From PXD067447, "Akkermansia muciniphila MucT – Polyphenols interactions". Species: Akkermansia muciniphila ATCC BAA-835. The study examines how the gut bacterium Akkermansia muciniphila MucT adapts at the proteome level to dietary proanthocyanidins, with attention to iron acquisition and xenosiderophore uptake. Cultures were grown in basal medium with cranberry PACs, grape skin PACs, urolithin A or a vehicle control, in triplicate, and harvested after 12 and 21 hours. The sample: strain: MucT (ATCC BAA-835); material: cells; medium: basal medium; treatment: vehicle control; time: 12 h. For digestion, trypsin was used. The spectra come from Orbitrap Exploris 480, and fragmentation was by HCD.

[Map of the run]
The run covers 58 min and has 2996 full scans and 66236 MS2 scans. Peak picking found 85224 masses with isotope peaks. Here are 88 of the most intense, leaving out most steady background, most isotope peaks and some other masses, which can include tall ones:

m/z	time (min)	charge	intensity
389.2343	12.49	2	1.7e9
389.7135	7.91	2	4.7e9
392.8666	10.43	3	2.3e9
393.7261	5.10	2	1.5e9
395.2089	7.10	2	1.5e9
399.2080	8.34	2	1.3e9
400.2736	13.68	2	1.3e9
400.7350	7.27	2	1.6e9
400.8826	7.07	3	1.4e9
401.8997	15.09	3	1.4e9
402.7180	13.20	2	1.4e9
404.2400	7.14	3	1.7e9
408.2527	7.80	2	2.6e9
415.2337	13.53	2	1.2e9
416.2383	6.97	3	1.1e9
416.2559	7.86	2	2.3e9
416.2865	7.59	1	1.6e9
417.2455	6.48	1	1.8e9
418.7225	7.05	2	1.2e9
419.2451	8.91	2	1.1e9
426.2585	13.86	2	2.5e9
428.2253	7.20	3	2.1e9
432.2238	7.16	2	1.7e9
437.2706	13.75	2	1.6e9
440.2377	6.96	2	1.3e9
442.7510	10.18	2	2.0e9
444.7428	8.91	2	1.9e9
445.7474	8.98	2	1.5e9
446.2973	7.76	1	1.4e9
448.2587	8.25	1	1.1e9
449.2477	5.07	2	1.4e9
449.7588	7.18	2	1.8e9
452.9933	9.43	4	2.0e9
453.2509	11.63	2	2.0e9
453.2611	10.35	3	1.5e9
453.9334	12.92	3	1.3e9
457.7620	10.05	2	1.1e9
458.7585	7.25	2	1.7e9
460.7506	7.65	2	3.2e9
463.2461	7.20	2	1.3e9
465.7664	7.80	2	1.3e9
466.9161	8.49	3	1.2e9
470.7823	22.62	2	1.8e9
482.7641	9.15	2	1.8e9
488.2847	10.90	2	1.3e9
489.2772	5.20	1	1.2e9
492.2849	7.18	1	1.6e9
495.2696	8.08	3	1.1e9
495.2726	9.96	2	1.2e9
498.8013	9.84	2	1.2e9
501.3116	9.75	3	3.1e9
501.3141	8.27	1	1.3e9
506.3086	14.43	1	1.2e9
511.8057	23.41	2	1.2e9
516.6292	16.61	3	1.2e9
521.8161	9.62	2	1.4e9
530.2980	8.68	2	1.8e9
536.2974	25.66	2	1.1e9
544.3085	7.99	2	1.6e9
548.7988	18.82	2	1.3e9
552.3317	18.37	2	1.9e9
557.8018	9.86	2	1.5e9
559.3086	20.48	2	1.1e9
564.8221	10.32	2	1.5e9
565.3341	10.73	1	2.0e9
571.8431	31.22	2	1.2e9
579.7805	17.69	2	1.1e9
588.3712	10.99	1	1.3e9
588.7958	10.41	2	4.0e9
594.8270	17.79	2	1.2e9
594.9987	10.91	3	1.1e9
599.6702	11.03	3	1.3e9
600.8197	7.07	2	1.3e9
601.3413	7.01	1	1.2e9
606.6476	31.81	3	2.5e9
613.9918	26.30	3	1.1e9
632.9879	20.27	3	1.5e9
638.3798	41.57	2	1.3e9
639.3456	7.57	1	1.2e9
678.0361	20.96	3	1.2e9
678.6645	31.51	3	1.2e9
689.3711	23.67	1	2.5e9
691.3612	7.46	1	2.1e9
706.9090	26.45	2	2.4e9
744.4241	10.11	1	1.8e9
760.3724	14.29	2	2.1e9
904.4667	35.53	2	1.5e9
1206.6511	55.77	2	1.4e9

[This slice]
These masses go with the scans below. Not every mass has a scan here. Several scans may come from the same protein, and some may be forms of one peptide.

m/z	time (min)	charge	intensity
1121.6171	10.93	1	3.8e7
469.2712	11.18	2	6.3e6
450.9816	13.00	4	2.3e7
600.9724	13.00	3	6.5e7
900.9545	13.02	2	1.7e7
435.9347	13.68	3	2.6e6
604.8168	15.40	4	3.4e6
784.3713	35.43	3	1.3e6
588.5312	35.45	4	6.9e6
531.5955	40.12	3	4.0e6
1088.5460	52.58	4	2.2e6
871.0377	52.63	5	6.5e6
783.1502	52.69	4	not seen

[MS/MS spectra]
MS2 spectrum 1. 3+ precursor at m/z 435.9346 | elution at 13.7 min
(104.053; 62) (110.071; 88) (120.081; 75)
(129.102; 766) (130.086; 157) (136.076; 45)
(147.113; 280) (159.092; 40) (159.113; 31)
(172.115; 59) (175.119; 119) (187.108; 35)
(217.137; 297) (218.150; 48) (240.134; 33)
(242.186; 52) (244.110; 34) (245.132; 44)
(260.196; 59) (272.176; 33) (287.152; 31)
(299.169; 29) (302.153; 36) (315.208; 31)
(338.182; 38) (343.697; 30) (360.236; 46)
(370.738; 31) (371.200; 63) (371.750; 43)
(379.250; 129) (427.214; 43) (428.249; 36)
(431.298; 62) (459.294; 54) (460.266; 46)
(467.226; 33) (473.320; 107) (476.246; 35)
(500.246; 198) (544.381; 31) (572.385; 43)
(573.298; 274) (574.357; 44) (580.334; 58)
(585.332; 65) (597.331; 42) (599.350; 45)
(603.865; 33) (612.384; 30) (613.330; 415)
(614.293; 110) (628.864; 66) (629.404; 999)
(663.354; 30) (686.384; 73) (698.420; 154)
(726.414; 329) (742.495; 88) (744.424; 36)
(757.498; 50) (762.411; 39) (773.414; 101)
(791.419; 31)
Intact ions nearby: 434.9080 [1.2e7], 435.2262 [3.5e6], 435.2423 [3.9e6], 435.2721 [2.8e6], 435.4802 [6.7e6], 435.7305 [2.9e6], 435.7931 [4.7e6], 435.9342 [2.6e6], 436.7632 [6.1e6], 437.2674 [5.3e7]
Peptide matches:
1. VLRETYLGKVK | 90%
From: site-specific DNA-methyltransferase (adenine-specific) (Amuc_1521, B2ULF5)
Peak labels: 147.113 [y1+]; 431.298 [y4+]; 544.381 [y5+]; 603.865 [y10++]; 599.350 [b5+]; 762.411 [b6+]; 129.102 [y1-H2O+]; 130.086 [y1-NH3+]; 460.266 [y8-H2O++]; 136.076 [imm(Y)]

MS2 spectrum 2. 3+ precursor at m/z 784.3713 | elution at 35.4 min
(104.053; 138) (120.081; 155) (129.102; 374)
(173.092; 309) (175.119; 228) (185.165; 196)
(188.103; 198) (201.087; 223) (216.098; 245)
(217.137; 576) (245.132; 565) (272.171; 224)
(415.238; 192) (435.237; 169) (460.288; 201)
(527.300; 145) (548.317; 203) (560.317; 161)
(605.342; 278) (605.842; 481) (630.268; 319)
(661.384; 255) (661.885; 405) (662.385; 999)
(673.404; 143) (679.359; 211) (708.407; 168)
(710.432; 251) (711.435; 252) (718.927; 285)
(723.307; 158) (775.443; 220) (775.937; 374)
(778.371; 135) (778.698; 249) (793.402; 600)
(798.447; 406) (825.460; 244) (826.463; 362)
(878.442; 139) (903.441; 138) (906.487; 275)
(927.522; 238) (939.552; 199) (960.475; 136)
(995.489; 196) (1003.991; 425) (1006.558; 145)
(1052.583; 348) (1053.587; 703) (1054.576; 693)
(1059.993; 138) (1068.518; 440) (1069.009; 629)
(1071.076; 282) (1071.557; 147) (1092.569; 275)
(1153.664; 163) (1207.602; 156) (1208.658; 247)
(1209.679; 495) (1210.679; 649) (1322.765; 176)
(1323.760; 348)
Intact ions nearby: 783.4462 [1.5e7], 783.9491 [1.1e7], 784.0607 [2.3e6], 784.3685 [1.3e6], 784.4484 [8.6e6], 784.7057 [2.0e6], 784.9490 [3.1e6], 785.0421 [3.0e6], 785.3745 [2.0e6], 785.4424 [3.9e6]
Peptide matches:
1. NTESNGRFHTDWLNMIYPR | 99%
From: site-specific DNA-methyltransferase (adenine-specific) (Amuc_1521, B2ULF5)
Peak labels: 175.119 [y1+]; 272.171 [y2+]; 435.237 [y3+]; 548.317 [y4+]; 679.359 [y5+]; 793.402 [y6+]; 906.487 [y7+]; 1092.569 [y8+]; 1207.602 [y9+]; 903.441 [y14++]; 960.475 [y15++]; 1003.991 [y16++]; 1068.518 [y17++]; 216.098 [b2+]; 630.268 [b11++]; 723.307 [b12++]; 995.489 [y16-NH3++]; 1059.993 [y17-NH3++]; 188.103 [a2+]; 778.371 [parent-H2O+++]; 778.698 [parent-NH3+++]; 104.053 [imm(M)]; 120.081 [imm(F)]
Apparently also in the isolation window: MLLGVNIDHIATLR, 2+, precursor 783.45. Ions: 245.132 [b2+]; 415.238 [b4+]; 460.288 [y4+]; 710.432 [y6+]; 825.460 [y7+]; 1052.583 [y9+]

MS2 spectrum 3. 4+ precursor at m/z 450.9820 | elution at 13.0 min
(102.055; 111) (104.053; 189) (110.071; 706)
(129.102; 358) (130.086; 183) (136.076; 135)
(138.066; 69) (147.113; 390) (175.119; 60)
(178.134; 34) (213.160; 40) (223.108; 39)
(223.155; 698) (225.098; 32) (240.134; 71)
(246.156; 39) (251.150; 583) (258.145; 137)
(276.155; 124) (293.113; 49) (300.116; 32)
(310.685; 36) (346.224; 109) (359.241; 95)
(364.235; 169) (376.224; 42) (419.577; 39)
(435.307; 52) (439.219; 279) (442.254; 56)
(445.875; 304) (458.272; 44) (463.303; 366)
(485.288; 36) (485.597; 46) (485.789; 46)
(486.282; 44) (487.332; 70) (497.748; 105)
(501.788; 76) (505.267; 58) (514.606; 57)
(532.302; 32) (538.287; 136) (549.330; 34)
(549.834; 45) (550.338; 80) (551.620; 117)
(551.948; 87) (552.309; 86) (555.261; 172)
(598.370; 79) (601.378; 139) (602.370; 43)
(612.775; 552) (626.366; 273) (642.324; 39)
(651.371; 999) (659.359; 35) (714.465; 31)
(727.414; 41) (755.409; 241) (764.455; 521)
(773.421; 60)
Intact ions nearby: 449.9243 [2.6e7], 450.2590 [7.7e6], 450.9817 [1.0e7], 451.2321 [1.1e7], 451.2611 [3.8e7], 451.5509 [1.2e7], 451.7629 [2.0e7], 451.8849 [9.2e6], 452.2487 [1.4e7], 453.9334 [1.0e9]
Peptide matches:
1. MQSHDVTSSNINKIAR | 99%
From: site-specific DNA-methyltransferase (adenine-specific) (Amuc_1521, B2ULF5)
Peak labels: 175.119 [y1+]; 246.156 [y2+]; 359.241 [y3+]; 487.332 [y4+]; 601.378 [y5+]; 714.465 [y6+]; 458.272 [y8++]; 501.788 [y9++]; 552.309 [y10++]; 659.359 [y12++]; 485.597 [y13+++]; 514.606 [y14+++]; 300.116 [b5++]; 104.053 [imm(M)]; 110.071 [imm(H)]

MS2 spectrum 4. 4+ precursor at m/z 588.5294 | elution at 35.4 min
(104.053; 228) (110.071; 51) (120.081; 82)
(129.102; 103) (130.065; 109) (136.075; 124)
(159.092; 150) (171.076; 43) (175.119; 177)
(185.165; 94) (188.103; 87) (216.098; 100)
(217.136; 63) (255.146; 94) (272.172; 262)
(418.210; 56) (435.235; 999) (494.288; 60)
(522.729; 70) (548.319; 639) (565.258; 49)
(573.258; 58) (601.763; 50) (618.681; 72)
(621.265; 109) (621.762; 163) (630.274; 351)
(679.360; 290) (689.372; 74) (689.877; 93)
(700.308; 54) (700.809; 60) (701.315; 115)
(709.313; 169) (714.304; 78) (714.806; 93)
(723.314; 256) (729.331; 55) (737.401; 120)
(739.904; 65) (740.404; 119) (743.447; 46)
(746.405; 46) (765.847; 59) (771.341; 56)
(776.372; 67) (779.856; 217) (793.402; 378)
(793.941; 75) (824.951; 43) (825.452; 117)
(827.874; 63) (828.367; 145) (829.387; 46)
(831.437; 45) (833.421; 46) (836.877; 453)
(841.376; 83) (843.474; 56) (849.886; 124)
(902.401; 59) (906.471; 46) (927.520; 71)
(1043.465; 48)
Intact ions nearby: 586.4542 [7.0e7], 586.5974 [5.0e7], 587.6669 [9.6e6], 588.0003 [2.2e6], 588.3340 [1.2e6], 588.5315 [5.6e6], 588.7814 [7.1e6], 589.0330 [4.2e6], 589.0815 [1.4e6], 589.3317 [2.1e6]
The same neutral mass as scan 2, in a different charge state and at about the same time. The peaks in common include scan 2's b11++, b12++, y1+, y2+, y3+, y4+, y5+ and y6+.
Peptide matches:
1. NTESNGRFHTDWLNMIYPR | 99%
From: site-specific DNA-methyltransferase (adenine-specific) (Amuc_1521, B2ULF5)
Peak labels: 175.119 [y1+]; 272.172 [y2+]; 435.235 [y3+]; 548.319 [y4+]; 679.360 [y5+]; 793.402 [y6+]; 216.098 [b2+]; 1043.465 [b9+]; 630.274 [b11++]; 723.314 [b12++]; 779.856 [b13++]; 836.877 [b14++]; 902.401 [b15++]; 255.146 [y2-NH3+]; 418.210 [y3-NH3+]; 776.372 [y6-NH3+]; 621.265 [b11-H2O++]; 621.762 [b11-NH3++]; 714.304 [b12-H2O++]; 714.806 [b12-NH3++]; 771.341 [b13-NH3++]; 827.874 [b14-H2O++]; 828.367 [b14-NH3++]; 188.103 [a2+]; 104.053 [imm(M)]; 110.071 [imm(H)]; 120.081 [imm(F)]; 136.075 [imm(Y)]; 159.092 [imm(W)]

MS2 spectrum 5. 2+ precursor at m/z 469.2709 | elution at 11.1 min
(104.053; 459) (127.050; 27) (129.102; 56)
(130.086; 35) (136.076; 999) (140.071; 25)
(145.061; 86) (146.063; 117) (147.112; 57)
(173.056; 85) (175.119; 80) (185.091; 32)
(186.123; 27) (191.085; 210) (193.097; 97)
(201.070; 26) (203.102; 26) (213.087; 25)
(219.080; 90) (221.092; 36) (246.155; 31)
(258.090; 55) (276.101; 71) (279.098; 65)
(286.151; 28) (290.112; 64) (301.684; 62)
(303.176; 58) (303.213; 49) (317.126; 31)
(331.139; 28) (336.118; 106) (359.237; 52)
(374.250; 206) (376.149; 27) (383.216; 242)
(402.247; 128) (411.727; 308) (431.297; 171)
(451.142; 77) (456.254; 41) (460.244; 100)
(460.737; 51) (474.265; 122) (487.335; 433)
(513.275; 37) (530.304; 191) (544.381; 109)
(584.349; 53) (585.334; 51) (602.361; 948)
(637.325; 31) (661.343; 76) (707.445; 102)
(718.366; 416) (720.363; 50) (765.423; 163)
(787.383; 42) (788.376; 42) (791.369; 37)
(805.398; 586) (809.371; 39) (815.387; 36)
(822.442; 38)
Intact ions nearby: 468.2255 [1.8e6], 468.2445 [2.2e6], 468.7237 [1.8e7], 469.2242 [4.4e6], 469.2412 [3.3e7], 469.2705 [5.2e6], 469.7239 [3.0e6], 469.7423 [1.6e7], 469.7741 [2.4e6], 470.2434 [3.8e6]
Against scan 1, the neutral mass is about 368.25 Da lighter. The peaks in common include scan 1's y1+, y4+ and y5+.
Peptide matches:
1. ETYLGKVK | 98%
From: site-specific DNA-methyltransferase (adenine-specific) (Amuc_1521, B2ULF5)
Peak labels: 147.112 [y1+]; 431.297 [y4+]; 544.381 [y5+]; 707.445 [y6+]; 129.102 [y1-H2O+]; 130.086 [y1-NH3+]; 213.087 [b2-H2O+]; 376.149 [b3-H2O+]; 203.102 [a2+]; 136.076 [imm(Y)]
Apparently also in the isolation window: DGYDLARK, 2+, precursor 469.24. Ions: 173.056 [b2+]; 303.213 [y2+]; 336.118 [b3+]; 374.250 [y3+]; 451.142 [b4+]; 487.335 [y4+]; 602.361 [y5+]; 765.423 [y6+]; 791.369 [b7+]; 822.442 [y7+]

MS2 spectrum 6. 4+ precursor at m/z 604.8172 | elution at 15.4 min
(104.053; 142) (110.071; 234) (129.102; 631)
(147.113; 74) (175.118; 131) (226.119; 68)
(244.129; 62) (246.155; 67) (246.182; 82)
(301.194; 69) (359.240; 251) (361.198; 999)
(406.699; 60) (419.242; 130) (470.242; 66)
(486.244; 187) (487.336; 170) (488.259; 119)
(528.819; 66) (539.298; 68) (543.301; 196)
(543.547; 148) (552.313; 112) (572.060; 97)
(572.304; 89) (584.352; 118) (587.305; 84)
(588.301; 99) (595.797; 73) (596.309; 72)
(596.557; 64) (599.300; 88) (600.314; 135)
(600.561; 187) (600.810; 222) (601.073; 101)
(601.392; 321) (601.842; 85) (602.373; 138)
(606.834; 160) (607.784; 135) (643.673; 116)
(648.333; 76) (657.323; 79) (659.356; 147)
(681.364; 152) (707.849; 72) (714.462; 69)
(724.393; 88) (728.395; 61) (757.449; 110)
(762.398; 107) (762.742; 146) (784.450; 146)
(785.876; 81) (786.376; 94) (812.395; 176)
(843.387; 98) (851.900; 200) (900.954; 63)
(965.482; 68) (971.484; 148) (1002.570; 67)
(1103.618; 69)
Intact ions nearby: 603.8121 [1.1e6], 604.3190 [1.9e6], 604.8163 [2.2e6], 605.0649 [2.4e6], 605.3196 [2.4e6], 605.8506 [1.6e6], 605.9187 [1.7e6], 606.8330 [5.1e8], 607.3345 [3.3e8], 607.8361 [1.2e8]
Against scan 3, the neutral mass is about 615.34 Da heavier. The peaks in common include scan 3's y1+, y2+, y3+, y4+, y6+, y10++ and y12++. Moved by the same mass, divided by the ion's charge: scan 3's b5++ to 607.784 (b10++ here).
Peptide matches:
1. MDKLKMQSHDVTSSNINKIAR | 99%
From: site-specific DNA-methyltransferase (adenine-specific) (Amuc_1521, B2ULF5)
Peak labels: 175.118 [y1+]; 246.155 [y2+]; 359.240 [y3+]; 487.336 [y4+]; 301.194 [y5++]; 714.462 [y6+]; 1002.570 [y9+]; 1103.618 [y10+]; 552.313 [y10++]; 601.842 [y11++]; 659.356 [y12++]; 900.954 [y16++]; 643.673 [y17+++]; 681.364 [y18+++]; 762.398 [y20+++]; 572.060 [y20++++]; 488.259 [b4+]; 607.784 [b10++]; 657.323 [b11++]; 707.849 [b12++]; 851.900 [b15++]; 584.352 [y5-NH3+]; 543.301 [y10-H2O++]; 470.242 [b4-H2O+]; 785.876 [b14-H2O++]; 786.376 [b14-NH3++]; 843.387 [b15-NH3++]; 600.314 [parent-H2O++++]; 600.561 [parent-NH3++++]; 244.129 [internal DK]; 104.053 [imm(M)]; 110.071 [imm(H)]; 600.810 [parent-NH3++++ isotope]

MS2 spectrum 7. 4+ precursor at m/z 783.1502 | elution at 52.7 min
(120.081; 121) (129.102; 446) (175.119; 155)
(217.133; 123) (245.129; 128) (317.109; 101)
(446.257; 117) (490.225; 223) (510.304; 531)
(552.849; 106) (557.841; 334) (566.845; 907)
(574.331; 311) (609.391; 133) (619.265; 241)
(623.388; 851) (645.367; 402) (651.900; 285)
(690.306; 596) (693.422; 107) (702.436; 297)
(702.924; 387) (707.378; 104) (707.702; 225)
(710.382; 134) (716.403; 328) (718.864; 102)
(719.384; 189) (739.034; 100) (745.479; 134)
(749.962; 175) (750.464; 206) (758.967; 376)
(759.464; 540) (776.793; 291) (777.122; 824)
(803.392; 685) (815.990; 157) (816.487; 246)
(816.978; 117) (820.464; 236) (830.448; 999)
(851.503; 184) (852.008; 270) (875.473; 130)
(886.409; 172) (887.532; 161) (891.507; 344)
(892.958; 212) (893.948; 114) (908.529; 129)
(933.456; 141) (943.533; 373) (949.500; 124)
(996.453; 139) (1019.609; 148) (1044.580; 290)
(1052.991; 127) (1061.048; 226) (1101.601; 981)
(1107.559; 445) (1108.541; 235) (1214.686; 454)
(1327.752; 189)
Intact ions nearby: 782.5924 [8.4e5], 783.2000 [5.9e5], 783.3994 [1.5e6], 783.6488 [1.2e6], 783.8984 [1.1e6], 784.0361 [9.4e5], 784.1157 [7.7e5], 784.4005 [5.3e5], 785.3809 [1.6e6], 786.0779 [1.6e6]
Peptide matches:
1. NGKPELAIDFEKLEAELSNDILAEGEER | 90%
From: site-specific DNA-methyltransferase (adenine-specific) (Amuc_1521, B2ULF5)
Peak labels: 175.119 [y1+]; 490.225 [y4+]; 619.265 [y5+]; 690.306 [y6+]; 803.392 [y7+]; 710.382 [b7+]; 892.958 [b16++]; 949.500 [b17++]; 1107.559 [b20++]; 719.384 [b13-H2O++]; 120.081 [imm(F)]

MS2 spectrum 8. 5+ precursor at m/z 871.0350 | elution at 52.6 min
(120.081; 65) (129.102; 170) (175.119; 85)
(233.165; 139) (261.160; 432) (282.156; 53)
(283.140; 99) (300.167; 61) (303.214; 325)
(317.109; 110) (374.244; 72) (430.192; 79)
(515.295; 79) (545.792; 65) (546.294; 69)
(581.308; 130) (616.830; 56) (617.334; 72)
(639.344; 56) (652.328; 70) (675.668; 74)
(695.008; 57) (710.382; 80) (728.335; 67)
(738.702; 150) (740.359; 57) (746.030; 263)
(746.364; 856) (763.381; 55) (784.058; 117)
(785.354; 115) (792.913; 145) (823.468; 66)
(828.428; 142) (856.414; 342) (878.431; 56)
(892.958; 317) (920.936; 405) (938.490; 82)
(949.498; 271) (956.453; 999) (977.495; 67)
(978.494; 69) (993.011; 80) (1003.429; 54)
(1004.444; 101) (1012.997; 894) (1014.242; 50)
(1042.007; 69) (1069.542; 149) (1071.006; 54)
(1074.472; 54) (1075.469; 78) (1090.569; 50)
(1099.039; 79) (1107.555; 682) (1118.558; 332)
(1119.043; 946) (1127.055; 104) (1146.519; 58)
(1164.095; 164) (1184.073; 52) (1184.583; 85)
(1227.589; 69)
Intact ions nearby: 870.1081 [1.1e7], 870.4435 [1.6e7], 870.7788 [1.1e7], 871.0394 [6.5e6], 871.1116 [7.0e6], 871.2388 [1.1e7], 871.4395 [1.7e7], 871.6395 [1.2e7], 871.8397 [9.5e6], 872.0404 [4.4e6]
Relative to scan 7, the neutral mass is about 1221.57 Da heavier. Shared peaks include that scan's b7+, b16++, b20++ and y1+.
Peptide matches:
1. NGKPELAIDFEKLEAELSNDILAEGEERYQFTWPDKR | 99%
From: site-specific DNA-methyltransferase (adenine-specific) (Amuc_1521, B2ULF5)
Peak labels: 175.119 [y1+]; 303.214 [y2+]; 515.295 [y4+]; 949.498 [y7+]; 763.381 [y11++]; 856.414 [y13++]; 920.936 [y14++]; 956.453 [y15++]; 1012.997 [y16++]; 675.668 [y16+++]; 1069.542 [y17++]; 1127.055 [y18++]; 1184.073 [y19++]; 1227.589 [y20++]; 300.167 [b3+]; 639.344 [b6+]; 710.382 [b7+]; 823.468 [b8+]; 938.490 [b9+]; 792.913 [b14++]; 828.428 [b15++]; 892.958 [b16++]; 993.011 [b18++]; 1107.555 [b20++]; 738.702 [b20+++]; 1164.095 [b21++]; 282.156 [b3-H2O+]; 283.140 [b3-NH3+]; 1099.039 [b20-NH3++]; 317.109 [internal SND]; 430.192 [internal LSND]; 120.081 [imm(F)]; 1184.583 [y19++ isotope]
Apparently also in the isolation window: LFIPGPTEVAPEVLAAMSGPMMGHR, 3+, precursor 870.11. Ions: 261.160 [b2+]; 374.244 [b3+]; 728.335 [y6+]; 785.354 [y7+]; 1003.429 [y9+]; 1074.472 [y10+]

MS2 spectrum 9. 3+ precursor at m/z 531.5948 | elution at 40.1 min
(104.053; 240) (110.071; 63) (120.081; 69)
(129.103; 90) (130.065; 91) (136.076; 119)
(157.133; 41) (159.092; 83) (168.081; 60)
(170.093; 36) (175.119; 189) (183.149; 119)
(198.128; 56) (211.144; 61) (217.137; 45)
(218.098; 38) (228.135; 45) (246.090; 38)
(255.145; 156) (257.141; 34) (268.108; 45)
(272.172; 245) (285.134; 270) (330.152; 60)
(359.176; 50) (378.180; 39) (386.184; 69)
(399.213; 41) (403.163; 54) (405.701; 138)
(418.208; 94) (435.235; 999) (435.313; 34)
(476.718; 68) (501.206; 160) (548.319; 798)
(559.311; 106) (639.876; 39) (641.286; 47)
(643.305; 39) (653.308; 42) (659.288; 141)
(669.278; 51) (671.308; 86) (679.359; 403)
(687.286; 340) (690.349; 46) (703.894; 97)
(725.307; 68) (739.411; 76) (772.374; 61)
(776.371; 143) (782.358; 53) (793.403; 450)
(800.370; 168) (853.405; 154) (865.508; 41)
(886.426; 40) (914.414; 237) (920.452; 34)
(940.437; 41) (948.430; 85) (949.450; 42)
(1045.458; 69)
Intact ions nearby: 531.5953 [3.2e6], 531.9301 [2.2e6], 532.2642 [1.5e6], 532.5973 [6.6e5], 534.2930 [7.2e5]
Compared with scan 4, this peptide measures about 758.33 Da lighter. Shared peaks include that scan's y1+, y2+, y3+, y4+, y5+ and y6+. Shifted by that mass: scan 4's b9+ to 285.134 (b2+ here).
Peptide matches:
1. FHTDWLNMIYPR | 99%
From: site-specific DNA-methyltransferase (adenine-specific) (Amuc_1521, B2ULF5)
Peak labels: 175.119 [y1+]; 272.172 [y2+]; 435.235 [y3+]; 548.319 [y4+]; 679.359 [y5+]; 793.403 [y6+]; 285.134 [b2+]; 386.184 [b3+]; 501.206 [b4+]; 687.286 [b5+]; 800.370 [b6+]; 914.414 [b7+]; 1045.458 [b8+]; 255.145 [y2-NH3+]; 418.208 [y3-NH3+]; 776.371 [y6-NH3+]; 669.278 [b5-H2O+]; 782.358 [b6-H2O+]; 257.141 [a2+]; 659.288 [a5+]; 772.374 [a6+]; 886.426 [a7+]; 218.098 [internal NM-CO]; 228.135 [internal LN]; 246.090 [internal NM]; 359.176 [internal LNM]; 403.163 [internal TDW]; 104.053 [imm(M)]; 110.071 [imm(H)]; 120.081 [imm(F)]; 136.076 [imm(Y)]; 159.092 [imm(W)]

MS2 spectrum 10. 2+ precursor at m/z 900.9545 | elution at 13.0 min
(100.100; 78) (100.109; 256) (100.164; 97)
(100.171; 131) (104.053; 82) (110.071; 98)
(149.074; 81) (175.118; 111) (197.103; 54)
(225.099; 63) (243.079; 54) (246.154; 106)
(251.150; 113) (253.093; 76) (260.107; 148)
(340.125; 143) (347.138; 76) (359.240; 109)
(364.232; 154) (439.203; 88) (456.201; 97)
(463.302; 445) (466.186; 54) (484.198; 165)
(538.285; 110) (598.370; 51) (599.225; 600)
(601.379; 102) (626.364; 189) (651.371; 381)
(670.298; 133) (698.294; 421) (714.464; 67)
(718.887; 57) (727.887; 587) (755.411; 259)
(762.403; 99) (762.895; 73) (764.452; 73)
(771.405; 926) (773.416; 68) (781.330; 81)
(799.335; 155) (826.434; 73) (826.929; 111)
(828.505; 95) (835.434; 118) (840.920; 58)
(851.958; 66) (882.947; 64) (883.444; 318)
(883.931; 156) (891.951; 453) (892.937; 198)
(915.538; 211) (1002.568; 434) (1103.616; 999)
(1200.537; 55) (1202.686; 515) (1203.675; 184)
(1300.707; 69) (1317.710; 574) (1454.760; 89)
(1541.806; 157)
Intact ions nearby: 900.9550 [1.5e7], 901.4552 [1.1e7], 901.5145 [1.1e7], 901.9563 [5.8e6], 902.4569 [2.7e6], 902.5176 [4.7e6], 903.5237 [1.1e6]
The same neutral mass as scan 3, at another charge and at about the same time. The peaks in common include scan 3's y1+, y2+, y3+, y5+ and y6+.
Peptide matches:
1. MQSHDVTSSNINKIAR | 99%
From: site-specific DNA-methyltransferase (adenine-specific) (Amuc_1521, B2ULF5)
Peak labels: 175.118 [y1+]; 246.154 [y2+]; 359.240 [y3+]; 601.379 [y5+]; 714.464 [y6+]; 828.505 [y7+]; 915.538 [y8+]; 1002.568 [y9+]; 1103.616 [y10+]; 1202.686 [y11+]; 1317.710 [y12+]; 1454.760 [y13+]; 727.887 [y13++]; 1541.806 [y14+]; 771.405 [y14++]; 835.434 [y15++]; 260.107 [b2+]; 347.138 [b3+]; 484.198 [b4+]; 599.225 [b5+]; 698.294 [b6+]; 799.335 [b7+]; 1200.537 [b11+]; 718.887 [y13-H2O++]; 762.403 [y14-H2O++]; 762.895 [y14-NH3++]; 826.434 [y15-H2O++]; 826.929 [y15-NH3++]; 243.079 [b2-NH3+]; 466.186 [b4-H2O+]; 781.330 [b7-H2O+]; 456.201 [a4+]; 670.298 [a6+]; 891.951 [parent-H2O++]; 197.103 [internal SH-CO]; 225.099 [internal SH]; 253.093 [internal HD]; 340.125 [internal SHD]; 104.053 [imm(M)]; 110.071 [imm(H)]

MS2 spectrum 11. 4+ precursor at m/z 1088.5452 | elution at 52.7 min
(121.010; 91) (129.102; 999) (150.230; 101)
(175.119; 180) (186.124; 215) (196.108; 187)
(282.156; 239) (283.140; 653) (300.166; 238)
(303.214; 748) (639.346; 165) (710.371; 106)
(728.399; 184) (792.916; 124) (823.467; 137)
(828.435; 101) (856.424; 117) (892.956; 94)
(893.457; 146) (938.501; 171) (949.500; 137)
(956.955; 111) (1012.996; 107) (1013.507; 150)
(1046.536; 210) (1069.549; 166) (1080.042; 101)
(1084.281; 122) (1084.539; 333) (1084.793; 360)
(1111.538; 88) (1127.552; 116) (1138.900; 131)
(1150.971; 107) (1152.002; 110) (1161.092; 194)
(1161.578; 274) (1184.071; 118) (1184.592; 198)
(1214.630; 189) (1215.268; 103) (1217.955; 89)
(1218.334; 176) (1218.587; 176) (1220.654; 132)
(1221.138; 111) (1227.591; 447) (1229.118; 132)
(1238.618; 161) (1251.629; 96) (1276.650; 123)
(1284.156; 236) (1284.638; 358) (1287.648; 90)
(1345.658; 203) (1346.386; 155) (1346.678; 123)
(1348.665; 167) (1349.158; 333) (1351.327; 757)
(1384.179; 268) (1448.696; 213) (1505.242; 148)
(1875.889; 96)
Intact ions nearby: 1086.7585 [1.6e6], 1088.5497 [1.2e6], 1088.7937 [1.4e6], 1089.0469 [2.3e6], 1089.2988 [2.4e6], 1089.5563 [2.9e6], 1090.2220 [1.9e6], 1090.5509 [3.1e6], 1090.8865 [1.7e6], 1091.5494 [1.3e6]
Same neutral mass as scan 8, in a different charge state and at about the same time. Recurring here: that scan's y1+, y2+, y7+, y13++, y16++, y17++, y19++ and y20++.
Peptide matches:
1. NGKPELAIDFEKLEAELSNDILAEGEERYQFTWPDKR | 99%
From: site-specific DNA-methyltransferase (adenine-specific) (Amuc_1521, B2ULF5)
Peak labels: 175.119 [y1+]; 303.214 [y2+]; 949.500 [y7+]; 856.424 [y13++]; 1012.996 [y16++]; 1069.549 [y17++]; 1184.071 [y19++]; 1227.591 [y20++]; 1348.665 [y22++]; 1384.179 [y23++]; 1448.696 [y24++]; 1505.242 [y25++]; 1046.536 [y26+++]; 1351.327 [y34+++]; 300.166 [b3+]; 639.346 [b6+]; 710.371 [b7+]; 823.467 [b8+]; 938.501 [b9+]; 728.399 [b13++]; 792.916 [b14++]; 828.435 [b15++]; 892.956 [b16++]; 1220.654 [b22++]; 1349.158 [b25++]; 1218.587 [y20-H2O++]; 282.156 [b3-H2O+]; 283.140 [b3-NH3+]; 1084.281 [parent-NH3++++]; 186.124 [internal GK]; 893.457 [b16++ isotope]; 1013.507 [y16++ isotope]; 1084.539 [parent-NH3++++ isotope]; 1084.793 [parent-NH3++++ 2nd isotope]

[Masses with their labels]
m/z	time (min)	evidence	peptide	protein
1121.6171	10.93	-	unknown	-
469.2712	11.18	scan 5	ETYLGKVK	site-specific DNA-methyltransferase (adenine-specific) (B2ULF5)
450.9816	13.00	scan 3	MQSHDVTSSNINKIAR	site-specific DNA-methyltransferase (adenine-specific) (B2ULF5)
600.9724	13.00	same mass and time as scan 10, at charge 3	MQSHDVTSSNINKIAR	site-specific DNA-methyltransferase (adenine-specific) (B2ULF5)
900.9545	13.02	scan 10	MQSHDVTSSNINKIAR	site-specific DNA-methyltransferase (adenine-specific) (B2ULF5)
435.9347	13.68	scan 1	VLRETYLGKVK	site-specific DNA-methyltransferase (adenine-specific) (B2ULF5)
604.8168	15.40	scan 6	MDKLKMQSHDVTSSNINKIAR	site-specific DNA-methyltransferase (adenine-specific) (B2ULF5)
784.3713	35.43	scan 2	NTESNGRFHTDWLNMIYPR	site-specific DNA-methyltransferase (adenine-specific) (B2ULF5)
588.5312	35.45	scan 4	NTESNGRFHTDWLNMIYPR	site-specific DNA-methyltransferase (adenine-specific) (B2ULF5)
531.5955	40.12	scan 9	FHTDWLNMIYPR	site-specific DNA-methyltransferase (adenine-specific) (B2ULF5)
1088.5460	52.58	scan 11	NGKPELAIDFEKLEAELSNDILAEGEERYQFTWPDKR	site-specific DNA-methyltransferase (adenine-specific) (B2ULF5)
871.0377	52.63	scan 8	NGKPELAIDFEKLEAELSNDILAEGEERYQFTWPDKR	site-specific DNA-methyltransferase (adenine-specific) (B2ULF5)
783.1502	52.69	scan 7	NGKPELAIDFEKLEAELSNDILAEGEER	site-specific DNA-methyltransferase (adenine-specific) (B2ULF5)

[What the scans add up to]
- Scans 1, 2, 3, 4, 5, 6, 7, 8, 9, 10 and 11: 8 peptides of site-specific DNA-methyltransferase (adenine-specific) (Amuc_1521, B2ULF5). These scans cover residues 1-21, 34-70, 112-122 and 170-188 of its 632 residues.